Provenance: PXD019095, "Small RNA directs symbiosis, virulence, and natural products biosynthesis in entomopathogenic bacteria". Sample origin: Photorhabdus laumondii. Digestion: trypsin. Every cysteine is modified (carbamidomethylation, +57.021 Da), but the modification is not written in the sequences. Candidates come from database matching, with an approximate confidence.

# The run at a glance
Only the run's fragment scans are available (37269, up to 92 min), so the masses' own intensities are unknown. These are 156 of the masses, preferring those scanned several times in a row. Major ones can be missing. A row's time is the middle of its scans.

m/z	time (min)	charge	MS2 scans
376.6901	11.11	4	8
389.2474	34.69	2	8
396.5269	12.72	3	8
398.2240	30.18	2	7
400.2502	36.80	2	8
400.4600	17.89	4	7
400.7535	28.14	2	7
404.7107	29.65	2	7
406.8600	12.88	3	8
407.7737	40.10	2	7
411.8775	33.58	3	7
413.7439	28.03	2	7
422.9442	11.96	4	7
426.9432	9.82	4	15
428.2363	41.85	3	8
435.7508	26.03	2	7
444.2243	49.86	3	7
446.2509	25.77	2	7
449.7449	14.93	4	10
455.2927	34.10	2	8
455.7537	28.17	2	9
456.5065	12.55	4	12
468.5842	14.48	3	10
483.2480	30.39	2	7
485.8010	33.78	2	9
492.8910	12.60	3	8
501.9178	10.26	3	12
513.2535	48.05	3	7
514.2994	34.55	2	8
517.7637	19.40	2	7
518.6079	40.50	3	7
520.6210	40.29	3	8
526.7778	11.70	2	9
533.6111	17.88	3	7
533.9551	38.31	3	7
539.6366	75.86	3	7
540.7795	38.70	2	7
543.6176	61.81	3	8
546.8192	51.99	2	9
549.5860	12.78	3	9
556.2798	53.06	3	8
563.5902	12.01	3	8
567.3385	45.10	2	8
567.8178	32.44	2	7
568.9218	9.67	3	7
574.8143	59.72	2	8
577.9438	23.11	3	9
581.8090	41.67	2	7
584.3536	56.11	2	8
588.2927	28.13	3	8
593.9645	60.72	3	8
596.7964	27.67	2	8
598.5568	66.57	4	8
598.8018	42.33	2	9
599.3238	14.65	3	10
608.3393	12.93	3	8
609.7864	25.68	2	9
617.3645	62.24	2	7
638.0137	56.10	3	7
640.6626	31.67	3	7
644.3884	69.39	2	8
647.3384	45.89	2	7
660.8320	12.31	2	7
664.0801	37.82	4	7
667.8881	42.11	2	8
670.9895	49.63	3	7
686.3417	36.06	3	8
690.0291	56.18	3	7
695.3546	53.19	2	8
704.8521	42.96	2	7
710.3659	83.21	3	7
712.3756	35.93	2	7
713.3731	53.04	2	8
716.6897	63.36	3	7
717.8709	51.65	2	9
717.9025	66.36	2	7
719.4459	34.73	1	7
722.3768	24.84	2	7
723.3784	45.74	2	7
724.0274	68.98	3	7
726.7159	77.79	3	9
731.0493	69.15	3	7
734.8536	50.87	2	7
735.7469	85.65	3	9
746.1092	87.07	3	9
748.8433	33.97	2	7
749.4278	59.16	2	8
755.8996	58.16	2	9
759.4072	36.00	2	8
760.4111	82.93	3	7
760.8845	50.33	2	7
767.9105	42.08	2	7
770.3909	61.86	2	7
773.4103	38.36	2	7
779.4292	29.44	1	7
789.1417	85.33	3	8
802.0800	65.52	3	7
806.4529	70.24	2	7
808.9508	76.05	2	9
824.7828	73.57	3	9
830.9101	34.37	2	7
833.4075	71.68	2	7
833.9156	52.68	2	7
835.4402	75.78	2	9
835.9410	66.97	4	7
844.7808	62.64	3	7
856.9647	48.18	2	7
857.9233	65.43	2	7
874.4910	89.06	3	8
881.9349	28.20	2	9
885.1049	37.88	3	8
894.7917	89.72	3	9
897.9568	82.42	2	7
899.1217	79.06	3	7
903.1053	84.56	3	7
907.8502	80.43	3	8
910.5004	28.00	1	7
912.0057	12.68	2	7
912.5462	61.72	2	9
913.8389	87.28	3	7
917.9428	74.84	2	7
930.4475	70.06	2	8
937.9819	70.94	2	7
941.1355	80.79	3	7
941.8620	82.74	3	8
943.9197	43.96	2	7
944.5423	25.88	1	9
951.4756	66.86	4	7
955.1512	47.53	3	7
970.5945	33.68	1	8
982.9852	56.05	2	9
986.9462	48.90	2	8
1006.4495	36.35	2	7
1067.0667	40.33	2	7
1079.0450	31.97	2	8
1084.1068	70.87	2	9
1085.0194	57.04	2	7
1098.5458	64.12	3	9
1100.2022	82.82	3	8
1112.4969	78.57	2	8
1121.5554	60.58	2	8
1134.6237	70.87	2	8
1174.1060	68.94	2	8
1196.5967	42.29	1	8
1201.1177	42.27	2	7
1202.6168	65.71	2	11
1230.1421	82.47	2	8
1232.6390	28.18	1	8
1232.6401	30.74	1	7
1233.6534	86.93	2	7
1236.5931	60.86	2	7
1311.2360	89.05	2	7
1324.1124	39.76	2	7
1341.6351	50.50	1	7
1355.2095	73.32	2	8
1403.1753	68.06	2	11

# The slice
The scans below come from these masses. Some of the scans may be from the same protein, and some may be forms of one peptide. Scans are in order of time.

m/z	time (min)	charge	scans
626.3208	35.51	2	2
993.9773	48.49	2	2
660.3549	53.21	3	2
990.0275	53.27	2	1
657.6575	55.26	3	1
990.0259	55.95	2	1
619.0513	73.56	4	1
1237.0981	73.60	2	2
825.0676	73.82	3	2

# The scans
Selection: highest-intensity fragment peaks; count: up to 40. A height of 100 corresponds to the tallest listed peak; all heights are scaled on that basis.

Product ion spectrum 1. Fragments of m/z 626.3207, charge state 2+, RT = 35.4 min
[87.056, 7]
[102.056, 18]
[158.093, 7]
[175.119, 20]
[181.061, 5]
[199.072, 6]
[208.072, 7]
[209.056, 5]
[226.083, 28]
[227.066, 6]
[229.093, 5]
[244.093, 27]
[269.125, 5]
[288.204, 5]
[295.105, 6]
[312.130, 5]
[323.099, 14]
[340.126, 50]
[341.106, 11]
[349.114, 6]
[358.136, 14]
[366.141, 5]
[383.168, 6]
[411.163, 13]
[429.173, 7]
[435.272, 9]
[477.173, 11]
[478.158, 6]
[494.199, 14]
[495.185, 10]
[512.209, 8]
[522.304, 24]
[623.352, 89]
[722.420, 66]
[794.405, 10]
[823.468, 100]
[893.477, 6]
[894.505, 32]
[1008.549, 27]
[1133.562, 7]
Rank 1: ENNATVTSFIR
Probability: 99%
Assigned peaks: 175.119 -> y1 +R, 288.204 -> y2 +I, 435.272 -> y3 +F, 522.304 -> y4 +S, 623.352 -> y5 +T, 722.420 -> y6 +V, 823.468 -> y7 +T, 894.505 -> y8 +A, 1008.549 -> y9 +N, 244.093 -> b2 +EN, 358.136 -> b3 +N, 429.173 -> b4 +A, 158.093 -> y1-17, 226.083 -> b2-18, 227.066 -> b2-17, 340.126 -> b3-18, 341.106 -> b3-17, 411.163 -> b4-18, 512.209 -> b5-18, 102.056 -> a1, 229.093 -> NN internal, 87.056 -> immonium N

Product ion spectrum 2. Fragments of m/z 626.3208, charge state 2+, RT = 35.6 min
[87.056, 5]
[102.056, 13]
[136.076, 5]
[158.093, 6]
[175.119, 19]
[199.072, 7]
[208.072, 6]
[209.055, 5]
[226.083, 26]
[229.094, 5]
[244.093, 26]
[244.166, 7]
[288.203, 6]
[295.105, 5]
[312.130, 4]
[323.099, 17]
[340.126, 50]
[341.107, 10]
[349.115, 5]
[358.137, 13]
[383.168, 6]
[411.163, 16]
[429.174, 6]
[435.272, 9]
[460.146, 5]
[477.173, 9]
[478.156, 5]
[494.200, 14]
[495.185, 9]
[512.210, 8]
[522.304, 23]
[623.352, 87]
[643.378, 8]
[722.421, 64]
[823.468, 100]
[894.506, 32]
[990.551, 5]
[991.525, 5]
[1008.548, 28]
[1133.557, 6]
Same precursor as scan 1 and at about the same time. Recurring here: scan 1's y2, y3, y4, y5, y6, y7, y8 and y9.
Rank 1: ENNATVTSFIR
Probability: 99%
Assigned peaks: 175.119 -> y1 +R, 288.203 -> y2 +I, 435.272 -> y3 +F, 522.304 -> y4 +S, 623.352 -> y5 +T, 722.421 -> y6 +V, 823.468 -> y7 +T, 894.506 -> y8 +A, 1008.548 -> y9 +N, 244.093 -> b2 +EN, 358.137 -> b3 +N, 429.174 -> b4 +A, 158.093 -> y1-17, 991.525 -> y9-17, 226.083 -> b2-18, 340.126 -> b3-18, 341.107 -> b3-17, 411.163 -> b4-18, 512.210 -> b5-18, 102.056 -> a1, 229.094 -> NN internal, 87.056 -> immonium N

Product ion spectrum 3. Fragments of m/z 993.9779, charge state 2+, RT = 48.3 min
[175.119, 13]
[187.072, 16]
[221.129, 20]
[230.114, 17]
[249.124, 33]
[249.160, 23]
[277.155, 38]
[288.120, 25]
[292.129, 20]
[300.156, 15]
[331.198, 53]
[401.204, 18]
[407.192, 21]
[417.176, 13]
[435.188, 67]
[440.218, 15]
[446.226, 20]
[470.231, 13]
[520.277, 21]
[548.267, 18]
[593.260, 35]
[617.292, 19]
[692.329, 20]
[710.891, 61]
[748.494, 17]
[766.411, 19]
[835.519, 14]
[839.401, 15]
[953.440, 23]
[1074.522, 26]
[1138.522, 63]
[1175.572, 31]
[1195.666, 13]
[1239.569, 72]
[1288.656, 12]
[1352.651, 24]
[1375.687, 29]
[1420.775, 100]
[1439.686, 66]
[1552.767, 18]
Rank 1: FTGEISLTGQNFVM[Oxidation]DPSK
Probability: 99%
Assigned peaks: 331.198 -> y3 +PSK, 446.226 -> y4 +D, 593.260 -> y5 +M[Oxidation], 692.329 -> y6 +V, 839.401 -> y7 +F, 953.440 -> y8 +N, 1138.522 -> y10 +GQ, 1239.569 -> y11 +T, 1352.651 -> y12 +L, 1439.686 -> y13 +S, 1552.767 -> y14 +I, 249.124 -> b2 +FT, 435.188 -> b4 +GE, 548.267 -> b5 +I, 1074.522 -> y10-64, 1175.572 -> y11-64, 1288.656 -> y12-64, 1375.687 -> y13-64, 417.176 -> b4-18, 617.292 -> b6-18, 221.129 -> a2, 407.192 -> a4, 520.277 -> a5, 187.072 -> GE internal, 288.120 -> TGE internal, 300.156 -> GEI internal, 401.204 -> TGEI internal
Likely also present: LYYQPGACSLSPHIILR (2+, m/z 994.53): 175.119 -> y1, 277.155 -> b2, 440.218 -> b3, 748.494 -> y6, 835.519 -> y7, 1195.666 -> y10, 1420.775 -> y13

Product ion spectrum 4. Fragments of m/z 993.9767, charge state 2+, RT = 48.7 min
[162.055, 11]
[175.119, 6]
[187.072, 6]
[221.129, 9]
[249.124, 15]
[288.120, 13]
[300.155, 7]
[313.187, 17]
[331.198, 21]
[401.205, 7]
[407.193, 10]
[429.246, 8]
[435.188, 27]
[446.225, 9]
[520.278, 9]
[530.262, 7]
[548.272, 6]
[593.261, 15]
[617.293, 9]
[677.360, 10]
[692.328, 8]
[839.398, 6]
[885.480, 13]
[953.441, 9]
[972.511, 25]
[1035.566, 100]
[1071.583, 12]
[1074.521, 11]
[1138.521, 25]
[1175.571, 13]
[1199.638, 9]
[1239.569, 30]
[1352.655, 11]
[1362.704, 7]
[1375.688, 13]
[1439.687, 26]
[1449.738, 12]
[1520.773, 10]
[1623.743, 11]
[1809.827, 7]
Same precursor as scan 3 and at about the same time. The peaks in common include that scan's y5, y6, y7, y8, y10, y11, y12 and y13.
Rank 1: FTGEISLTGQNFVM[Oxidation]DPSK
Probability: 99%
Assigned peaks: 331.198 -> y3 +PSK, 446.225 -> y4 +D, 593.261 -> y5 +M[Oxidation], 692.328 -> y6 +V, 839.398 -> y7 +F, 953.441 -> y8 +N, 1138.521 -> y10 +GQ, 1239.569 -> y11 +T, 1352.655 -> y12 +L, 1439.687 -> y13 +S, 249.124 -> b2 +FT, 435.188 -> b4 +GE, 548.272 -> b5 +I, 313.187 -> y3-18, 1074.521 -> y10-64, 1175.571 -> y11-64, 1375.688 -> y13-64, 530.262 -> b5-18, 617.293 -> b6-18, 221.129 -> a2, 407.193 -> a4, 520.278 -> a5, 187.072 -> GE internal, 288.120 -> TGE internal, 300.155 -> GEI internal, 401.205 -> TGEI internal

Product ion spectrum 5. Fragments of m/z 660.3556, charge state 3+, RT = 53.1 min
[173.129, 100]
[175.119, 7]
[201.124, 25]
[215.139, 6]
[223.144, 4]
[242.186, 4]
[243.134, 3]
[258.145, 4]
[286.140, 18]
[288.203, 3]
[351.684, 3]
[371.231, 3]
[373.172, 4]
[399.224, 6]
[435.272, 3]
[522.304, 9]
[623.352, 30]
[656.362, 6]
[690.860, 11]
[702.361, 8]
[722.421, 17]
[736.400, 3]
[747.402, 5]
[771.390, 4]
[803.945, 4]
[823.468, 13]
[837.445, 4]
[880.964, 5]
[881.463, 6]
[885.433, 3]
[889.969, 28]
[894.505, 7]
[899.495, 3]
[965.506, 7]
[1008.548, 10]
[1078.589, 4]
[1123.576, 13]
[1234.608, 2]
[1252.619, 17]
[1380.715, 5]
Compared with scan 2, this peptide measures about 727.42 Da heavier. The peaks in common include scan 2's y2, y3, y4, y5, y6, y7, y8 and y9.
Rank 1: TVGDLLKEN[Deamidated]NATVTSFIR
Probability: 90%
Other contenders: TVGDLLKENN[Deamidated]ATVTSFIR (5%)
Assigned peaks (first sequence): 175.119 -> y1 +R, 288.203 -> y2 +I, 435.272 -> y3 +F, 522.304 -> y4 +S, 623.352 -> y5 +T, 722.421 -> y6 +V, 823.468 -> y7 +T, 894.505 -> y8 +A, 1008.548 -> y9 +N, 1123.576 -> y10 +N[Deamidated], 1252.619 -> y11 +E, 1380.715 -> y12 +K, 690.860 -> y12^2, 747.402 -> y13^2 +L, 803.945 -> y14^2 +L, 889.969 -> y16^2 +GD, 201.124 -> b2 +TV, 258.145 -> b3 +G, 373.172 -> b4 +D, 1234.608 -> y11-18, 880.964 -> y16-18^2, 881.463 -> y16-17^2, 173.129 -> a2, 242.186 -> LK internal, 286.140 -> GDL internal, 371.231 -> LKE internal, 399.224 -> GDLL internal

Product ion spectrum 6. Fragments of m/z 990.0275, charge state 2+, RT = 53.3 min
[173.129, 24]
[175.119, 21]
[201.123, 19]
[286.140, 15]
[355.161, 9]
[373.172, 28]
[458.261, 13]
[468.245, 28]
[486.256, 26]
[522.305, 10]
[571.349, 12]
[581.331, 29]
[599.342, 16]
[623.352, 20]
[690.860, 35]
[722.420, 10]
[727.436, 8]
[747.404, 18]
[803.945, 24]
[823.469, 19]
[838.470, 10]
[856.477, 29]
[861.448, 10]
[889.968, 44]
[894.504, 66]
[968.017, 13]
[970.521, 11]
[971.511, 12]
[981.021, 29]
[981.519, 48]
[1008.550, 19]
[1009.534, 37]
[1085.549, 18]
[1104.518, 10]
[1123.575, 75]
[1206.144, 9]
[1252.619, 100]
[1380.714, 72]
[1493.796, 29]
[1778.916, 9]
The same neutral mass as scan 5, in a different charge state and at about the same time. A modification may sit on another residue here, which would move the fragments between the two sites. The peaks in common include that scan's y8, y10, y11, y12, y12^2, y13^2, y14^2 and y16^2.
Rank 1: TVGDLLKENN[Deamidated]ATVTSFIR
Probability: 80%
Other contenders: TVGDLLKEN[Deamidated]NATVTSFIR (20%)
Assigned peaks (first sequence): 175.119 -> y1 +R, 522.305 -> y4 +SFI, 623.352 -> y5 +T, 722.420 -> y6 +V, 823.469 -> y7 +T, 894.504 -> y8 +A, 1009.534 -> y9 +N[Deamidated], 1123.575 -> y10 +N, 1252.619 -> y11 +E, 1380.714 -> y12 +K, 690.860 -> y12^2, 1493.796 -> y13 +L, 747.404 -> y13^2, 803.945 -> y14^2 +L, 1778.916 -> y16 +GD, 889.968 -> y16^2, 201.123 -> b2 +TV, 373.172 -> b4 +GD, 486.256 -> b5 +L, 599.342 -> b6 +L, 727.436 -> b7 +K, 856.477 -> b8 +E, 970.521 -> b9 +N, 1085.549 -> b10 +N[Deamidated], 355.161 -> b4-18, 468.245 -> b5-18, 581.331 -> b6-18, 838.470 -> b8-18, 173.129 -> a2, 458.261 -> a5, 571.349 -> a6, 981.021 -> precursor-18^2, 981.519 -> precursor-17^2, 286.140 -> GDL internal, 971.511 -> b9+i

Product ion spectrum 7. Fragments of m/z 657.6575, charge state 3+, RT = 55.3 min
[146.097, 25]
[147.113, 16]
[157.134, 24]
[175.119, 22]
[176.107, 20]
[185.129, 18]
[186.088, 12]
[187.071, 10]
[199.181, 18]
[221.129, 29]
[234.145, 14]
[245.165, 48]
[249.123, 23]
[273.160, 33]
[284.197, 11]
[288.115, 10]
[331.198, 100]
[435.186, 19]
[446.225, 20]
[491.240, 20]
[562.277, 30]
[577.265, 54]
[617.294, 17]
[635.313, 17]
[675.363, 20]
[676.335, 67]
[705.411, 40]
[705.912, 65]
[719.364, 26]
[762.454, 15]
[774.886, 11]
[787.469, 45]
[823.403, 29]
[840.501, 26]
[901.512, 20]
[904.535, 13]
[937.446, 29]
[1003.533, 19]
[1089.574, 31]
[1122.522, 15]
Compared with scan 4, the neutral mass is about 15.99 Da lighter. The peaks in common include scan 4's b2, b4, y3 and y4. Moved by the same mass: that scan's y5 to 577.265, y6 to 676.335, y7 to 823.403, y8 to 937.446, y10 to 1122.522.
Rank 1: FTGEISLTGQNFVMDPSK
Probability: 99%
Assigned peaks: 147.113 -> y1 +K, 234.145 -> y2 +S, 331.198 -> y3 +P, 446.225 -> y4 +D, 577.265 -> y5 +M, 676.335 -> y6 +V, 823.403 -> y7 +F, 937.446 -> y8 +N, 1122.522 -> y10 +GQ, 249.123 -> b2 +FT, 435.186 -> b4 +GE, 617.294 -> b6-18, 221.129 -> a2, 186.088 -> GQ internal, 187.071 -> GE internal, 288.115 -> TGE internal
Likely also present: LLGMNPTTLISR (2+, m/z 658.37): 175.119 -> y1, 284.197 -> b3, 787.469 -> y7, 901.512 -> y8, 1089.574 -> y10

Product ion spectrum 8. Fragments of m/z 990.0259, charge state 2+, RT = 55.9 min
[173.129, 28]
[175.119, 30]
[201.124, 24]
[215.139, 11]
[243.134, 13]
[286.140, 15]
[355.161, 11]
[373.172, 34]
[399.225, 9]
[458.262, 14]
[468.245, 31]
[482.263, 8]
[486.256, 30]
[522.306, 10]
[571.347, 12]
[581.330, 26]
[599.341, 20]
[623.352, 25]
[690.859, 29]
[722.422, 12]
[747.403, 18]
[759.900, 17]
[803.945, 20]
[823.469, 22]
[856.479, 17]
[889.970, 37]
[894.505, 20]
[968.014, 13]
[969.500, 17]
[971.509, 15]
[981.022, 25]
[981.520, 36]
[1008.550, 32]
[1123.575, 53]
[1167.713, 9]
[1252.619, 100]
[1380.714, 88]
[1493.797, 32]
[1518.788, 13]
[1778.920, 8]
The same neutral mass as scan 5, at another charge, but 3 min later. The peaks in common include that scan's y9, y10, y11, y12, y12^2, y13^2, y14^2 and y16^2.
Rank 1: TVGDLLKEN[Deamidated]NATVTSFIR
Probability: 98%
Assigned peaks: 175.119 -> y1 +R, 522.306 -> y4 +SFI, 623.352 -> y5 +T, 722.422 -> y6 +V, 823.469 -> y7 +T, 894.505 -> y8 +A, 1008.550 -> y9 +N, 1123.575 -> y10 +N[Deamidated], 1252.619 -> y11 +E, 1380.714 -> y12 +K, 690.859 -> y12^2, 1493.797 -> y13 +L, 747.403 -> y13^2, 803.945 -> y14^2 +L, 1778.920 -> y16 +GD, 889.970 -> y16^2, 201.124 -> b2 +TV, 373.172 -> b4 +GD, 486.256 -> b5 +L, 599.341 -> b6 +L, 856.479 -> b8 +KE, 971.509 -> b9 +N[Deamidated], 355.161 -> b4-18, 468.245 -> b5-18, 581.330 -> b6-18, 173.129 -> a2, 458.262 -> a5, 571.347 -> a6, 981.022 -> precursor-18^2, 981.520 -> precursor-17^2, 286.140 -> GDL internal, 399.225 -> GDLL internal

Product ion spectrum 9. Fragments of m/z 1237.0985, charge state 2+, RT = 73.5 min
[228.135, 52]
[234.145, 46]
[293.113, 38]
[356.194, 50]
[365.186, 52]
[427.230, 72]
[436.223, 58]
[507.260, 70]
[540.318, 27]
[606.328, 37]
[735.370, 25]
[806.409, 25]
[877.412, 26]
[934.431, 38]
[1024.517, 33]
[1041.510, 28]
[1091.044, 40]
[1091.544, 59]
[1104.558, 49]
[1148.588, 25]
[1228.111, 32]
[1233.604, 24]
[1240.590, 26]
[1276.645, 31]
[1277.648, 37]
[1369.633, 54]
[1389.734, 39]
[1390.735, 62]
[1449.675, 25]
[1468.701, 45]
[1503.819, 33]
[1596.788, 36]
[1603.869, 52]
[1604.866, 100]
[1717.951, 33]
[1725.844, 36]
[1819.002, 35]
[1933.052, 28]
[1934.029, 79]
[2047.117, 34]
Rank 1: YEVGEGIEKVETDFAAEVAAMSK
Probability: 99%
Assigned peaks: 234.145 -> y2 +SK, 365.186 -> y3 +M, 436.223 -> y4 +A, 507.260 -> y5 +A, 606.328 -> y6 +V, 735.370 -> y7 +E, 806.409 -> y8 +A, 1024.517 -> y10 +FA, 1240.590 -> y12 +TD, 1369.633 -> y13 +E, 1468.701 -> y14 +V, 1725.844 -> y16 +EK, 1041.510 -> y20^2, 1091.044 -> y21^2 +V, 293.113 -> b2 +YE, 1104.558 -> b10, 1233.604 -> b11 +E, 1449.675 -> b13 +TD, 934.431 -> b17^2, 1091.544 -> y21^2+i
Likely also present: VQQAIDTITLLQMEIEELKEK (2+, m/z 1236.67): 228.135 -> b2, 356.194 -> b3, 427.230 -> b4, 540.318 -> b5, 1148.588 -> y9, 1276.645 -> y10, 1389.734 -> y11, 1603.869 -> y13

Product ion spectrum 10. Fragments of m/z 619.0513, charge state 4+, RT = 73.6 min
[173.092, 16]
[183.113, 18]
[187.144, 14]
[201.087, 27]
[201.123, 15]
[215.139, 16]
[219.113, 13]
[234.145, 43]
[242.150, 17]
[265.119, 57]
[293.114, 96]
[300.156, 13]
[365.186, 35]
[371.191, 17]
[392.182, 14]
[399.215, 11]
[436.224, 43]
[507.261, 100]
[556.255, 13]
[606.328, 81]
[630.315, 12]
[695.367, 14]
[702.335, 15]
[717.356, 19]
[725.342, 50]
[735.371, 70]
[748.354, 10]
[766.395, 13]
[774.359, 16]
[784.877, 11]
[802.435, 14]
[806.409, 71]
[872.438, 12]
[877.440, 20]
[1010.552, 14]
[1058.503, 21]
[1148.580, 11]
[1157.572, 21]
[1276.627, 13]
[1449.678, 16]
Same neutral mass as scan 9, in a different charge state and at about the same time. Shared peaks include that scan's b13, y2, y3, y4, y5, y6, y7 and y8.
Rank 1: YEVGEGIEKVETDFAAEVAAMSK
Probability: 99%
Assigned peaks: 234.145 -> y2 +SK, 365.186 -> y3 +M, 436.224 -> y4 +A, 507.261 -> y5 +A, 606.328 -> y6 +V, 735.371 -> y7 +E, 806.409 -> y8 +A, 877.440 -> y9 +A, 293.114 -> b2 +YE, 392.182 -> b3 +V, 748.354 -> b7, 1449.678 -> b13, 725.342 -> b13^2, 717.356 -> y7-18, 265.119 -> a2, 173.092 -> AE-28 internal, 201.087 -> AE internal, 219.113 -> FA internal, 242.150 -> VAA internal, 300.156 -> EGI internal, 371.191 -> AAEV internal

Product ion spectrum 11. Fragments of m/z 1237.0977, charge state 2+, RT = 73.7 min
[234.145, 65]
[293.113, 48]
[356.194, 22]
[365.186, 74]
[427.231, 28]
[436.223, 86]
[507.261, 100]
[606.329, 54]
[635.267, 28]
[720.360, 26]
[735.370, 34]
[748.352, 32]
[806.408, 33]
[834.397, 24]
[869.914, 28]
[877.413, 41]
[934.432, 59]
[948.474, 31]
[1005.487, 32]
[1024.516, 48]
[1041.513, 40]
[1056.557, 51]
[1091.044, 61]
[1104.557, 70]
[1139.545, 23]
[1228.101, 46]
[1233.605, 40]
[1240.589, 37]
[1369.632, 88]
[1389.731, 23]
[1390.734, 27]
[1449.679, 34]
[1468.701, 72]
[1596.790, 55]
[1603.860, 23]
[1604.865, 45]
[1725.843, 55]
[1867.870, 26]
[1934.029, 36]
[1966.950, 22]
The same precursor as scan 9 and at about the same time. Shared peaks include that scan's y8, y10, y12, y13, y14, y16, y20^2 and y21^2.
Rank 1: YEVGEGIEKVETDFAAEVAAMSK
Probability: 99%
Assigned peaks: 234.145 -> y2 +SK, 365.186 -> y3 +M, 436.223 -> y4 +A, 507.261 -> y5 +A, 606.329 -> y6 +V, 735.370 -> y7 +E, 806.408 -> y8 +A, 1024.516 -> y10 +FA, 1139.545 -> y11 +D, 1240.589 -> y12 +T, 1369.632 -> y13 +E, 1468.701 -> y14 +V, 1725.843 -> y16 +EK, 948.474 -> y18^2 +GI, 1041.513 -> y20^2 +GE, 1091.044 -> y21^2 +V, 293.113 -> b2 +YE, 635.267 -> b6, 748.352 -> b7 +I, 1005.487 -> b9 +EK, 1104.557 -> b10 +V, 1233.605 -> b11 +E, 1449.679 -> b13 +TD, 834.397 -> b15^2 +FA, 869.914 -> b16^2 +A, 1867.870 -> b17 +E, 934.432 -> b17^2, 1966.950 -> b18 +V, 720.360 -> a7, 1228.101 -> precursor-18^2
Likely also present: VQQAIDTITLLQMEIEELKEK (2+, m/z 1236.67): 356.194 -> b3, 427.231 -> b4, 1389.731 -> y11, 1603.860 -> y13

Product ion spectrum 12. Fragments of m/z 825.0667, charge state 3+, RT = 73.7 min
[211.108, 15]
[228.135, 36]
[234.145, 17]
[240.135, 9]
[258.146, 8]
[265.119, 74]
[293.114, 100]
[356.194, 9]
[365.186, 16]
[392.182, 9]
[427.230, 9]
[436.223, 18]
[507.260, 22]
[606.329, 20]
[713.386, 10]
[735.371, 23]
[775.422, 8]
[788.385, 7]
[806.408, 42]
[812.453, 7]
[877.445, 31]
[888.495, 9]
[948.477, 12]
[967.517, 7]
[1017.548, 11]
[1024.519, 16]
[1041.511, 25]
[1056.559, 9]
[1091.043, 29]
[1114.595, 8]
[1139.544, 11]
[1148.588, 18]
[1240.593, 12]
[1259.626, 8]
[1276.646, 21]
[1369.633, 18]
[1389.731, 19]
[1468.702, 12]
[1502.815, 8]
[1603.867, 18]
Same neutral mass as scan 10, at another charge and at about the same time. The peaks in common include that scan's y2, y3, y4, y5, y6, y7, y8 and y9.
Rank 1: YEVGEGIEKVETDFAAEVAAMSK
Probability: 99%
Assigned peaks: 234.145 -> y2 +SK, 365.186 -> y3 +M, 436.223 -> y4 +A, 507.260 -> y5 +A, 606.329 -> y6 +V, 735.371 -> y7 +E, 806.408 -> y8 +A, 877.445 -> y9 +A, 1024.519 -> y10 +F, 1139.544 -> y11 +D, 1240.593 -> y12 +T, 1369.633 -> y13 +E, 1468.702 -> y14 +V, 948.477 -> y18^2, 1041.511 -> y20^2 +GE, 1091.043 -> y21^2 +V, 293.114 -> b2 +YE, 392.182 -> b3 +V, 265.119 -> a2, 240.135 -> EK-18 internal, 258.146 -> EK internal
Likely also present: VQQAIDTITLLQMEIEELKEK (3+, m/z 824.78): 228.135 -> b2, 356.194 -> b3, 427.230 -> b4, 775.422 -> y6, 888.495 -> y7, 1017.548 -> y8, 1148.588 -> y9, 1276.646 -> y10, 1389.731 -> y11, 1502.815 -> y12, 1603.867 -> y13

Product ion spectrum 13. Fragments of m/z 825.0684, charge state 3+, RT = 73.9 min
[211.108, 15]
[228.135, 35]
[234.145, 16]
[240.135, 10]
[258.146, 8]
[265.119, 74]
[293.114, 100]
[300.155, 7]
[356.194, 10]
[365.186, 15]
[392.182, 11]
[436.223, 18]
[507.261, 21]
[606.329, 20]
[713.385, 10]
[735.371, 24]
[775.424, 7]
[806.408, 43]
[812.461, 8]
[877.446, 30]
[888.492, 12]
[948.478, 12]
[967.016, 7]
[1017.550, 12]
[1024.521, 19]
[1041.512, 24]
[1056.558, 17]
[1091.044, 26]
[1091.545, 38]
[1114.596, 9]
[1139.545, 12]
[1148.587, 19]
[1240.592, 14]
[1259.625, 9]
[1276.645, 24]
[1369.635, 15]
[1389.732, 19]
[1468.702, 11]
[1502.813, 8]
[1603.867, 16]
The same neutral mass as scan 9, at another charge and at about the same time. The peaks in common include that scan's y7, y8, y10, y12, y13, y14, y20^2 and y21^2.
Rank 1: YEVGEGIEKVETDFAAEVAAMSK
Probability: 99%
Assigned peaks: 234.145 -> y2 +SK, 365.186 -> y3 +M, 436.223 -> y4 +A, 507.261 -> y5 +A, 606.329 -> y6 +V, 735.371 -> y7 +E, 806.408 -> y8 +A, 877.446 -> y9 +A, 1024.521 -> y10 +F, 1139.545 -> y11 +D, 1240.592 -> y12 +T, 1369.635 -> y13 +E, 1468.702 -> y14 +V, 948.478 -> y18^2, 1041.512 -> y20^2 +GE, 1091.044 -> y21^2 +V, 293.114 -> b2 +YE, 392.182 -> b3 +V, 265.119 -> a2, 240.135 -> EK-18 internal, 258.146 -> EK internal, 300.155 -> EGI internal, 1091.545 -> y21^2+i
Likely also present: VQQAIDTITLLQMEIEELKEK (3+, m/z 824.78): 228.135 -> b2, 356.194 -> b3, 775.424 -> y6, 1017.550 -> y8, 1148.587 -> y9, 1276.645 -> y10, 1389.732 -> y11, 1502.813 -> y12, 1603.867 -> y13

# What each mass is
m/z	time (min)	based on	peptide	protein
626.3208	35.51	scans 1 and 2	ENNATVTSFIR	tsf
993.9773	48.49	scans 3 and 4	FTGEISLTGQNFVM[Oxidation]DPSK	tsf
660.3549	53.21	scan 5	TVGDLLKEN[Deamidated]NATVTSFIR (site uncertain)	tsf
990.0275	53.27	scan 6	TVGDLLKENN[Deamidated]ATVTSFIR (site uncertain)	tsf
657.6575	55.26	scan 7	FTGEISLTGQNFVMDPSK	tsf
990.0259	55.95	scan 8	TVGDLLKEN[Deamidated]NATVTSFIR	tsf
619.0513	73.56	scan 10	YEVGEGIEKVETDFAAEVAAMSK	tsf
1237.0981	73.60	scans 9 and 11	YEVGEGIEKVETDFAAEVAAMSK	tsf
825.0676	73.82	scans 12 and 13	YEVGEGIEKVETDFAAEVAAMSK	tsf

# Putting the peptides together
- Scans 1, 2, 3, 4, 5, 6, 7, 8, 9, 10, 11, 12 and 13: 4 peptides of Elongation factor Ts (tsf, Q7N8P6). These scans cover residues 225-283 of its 283 residues.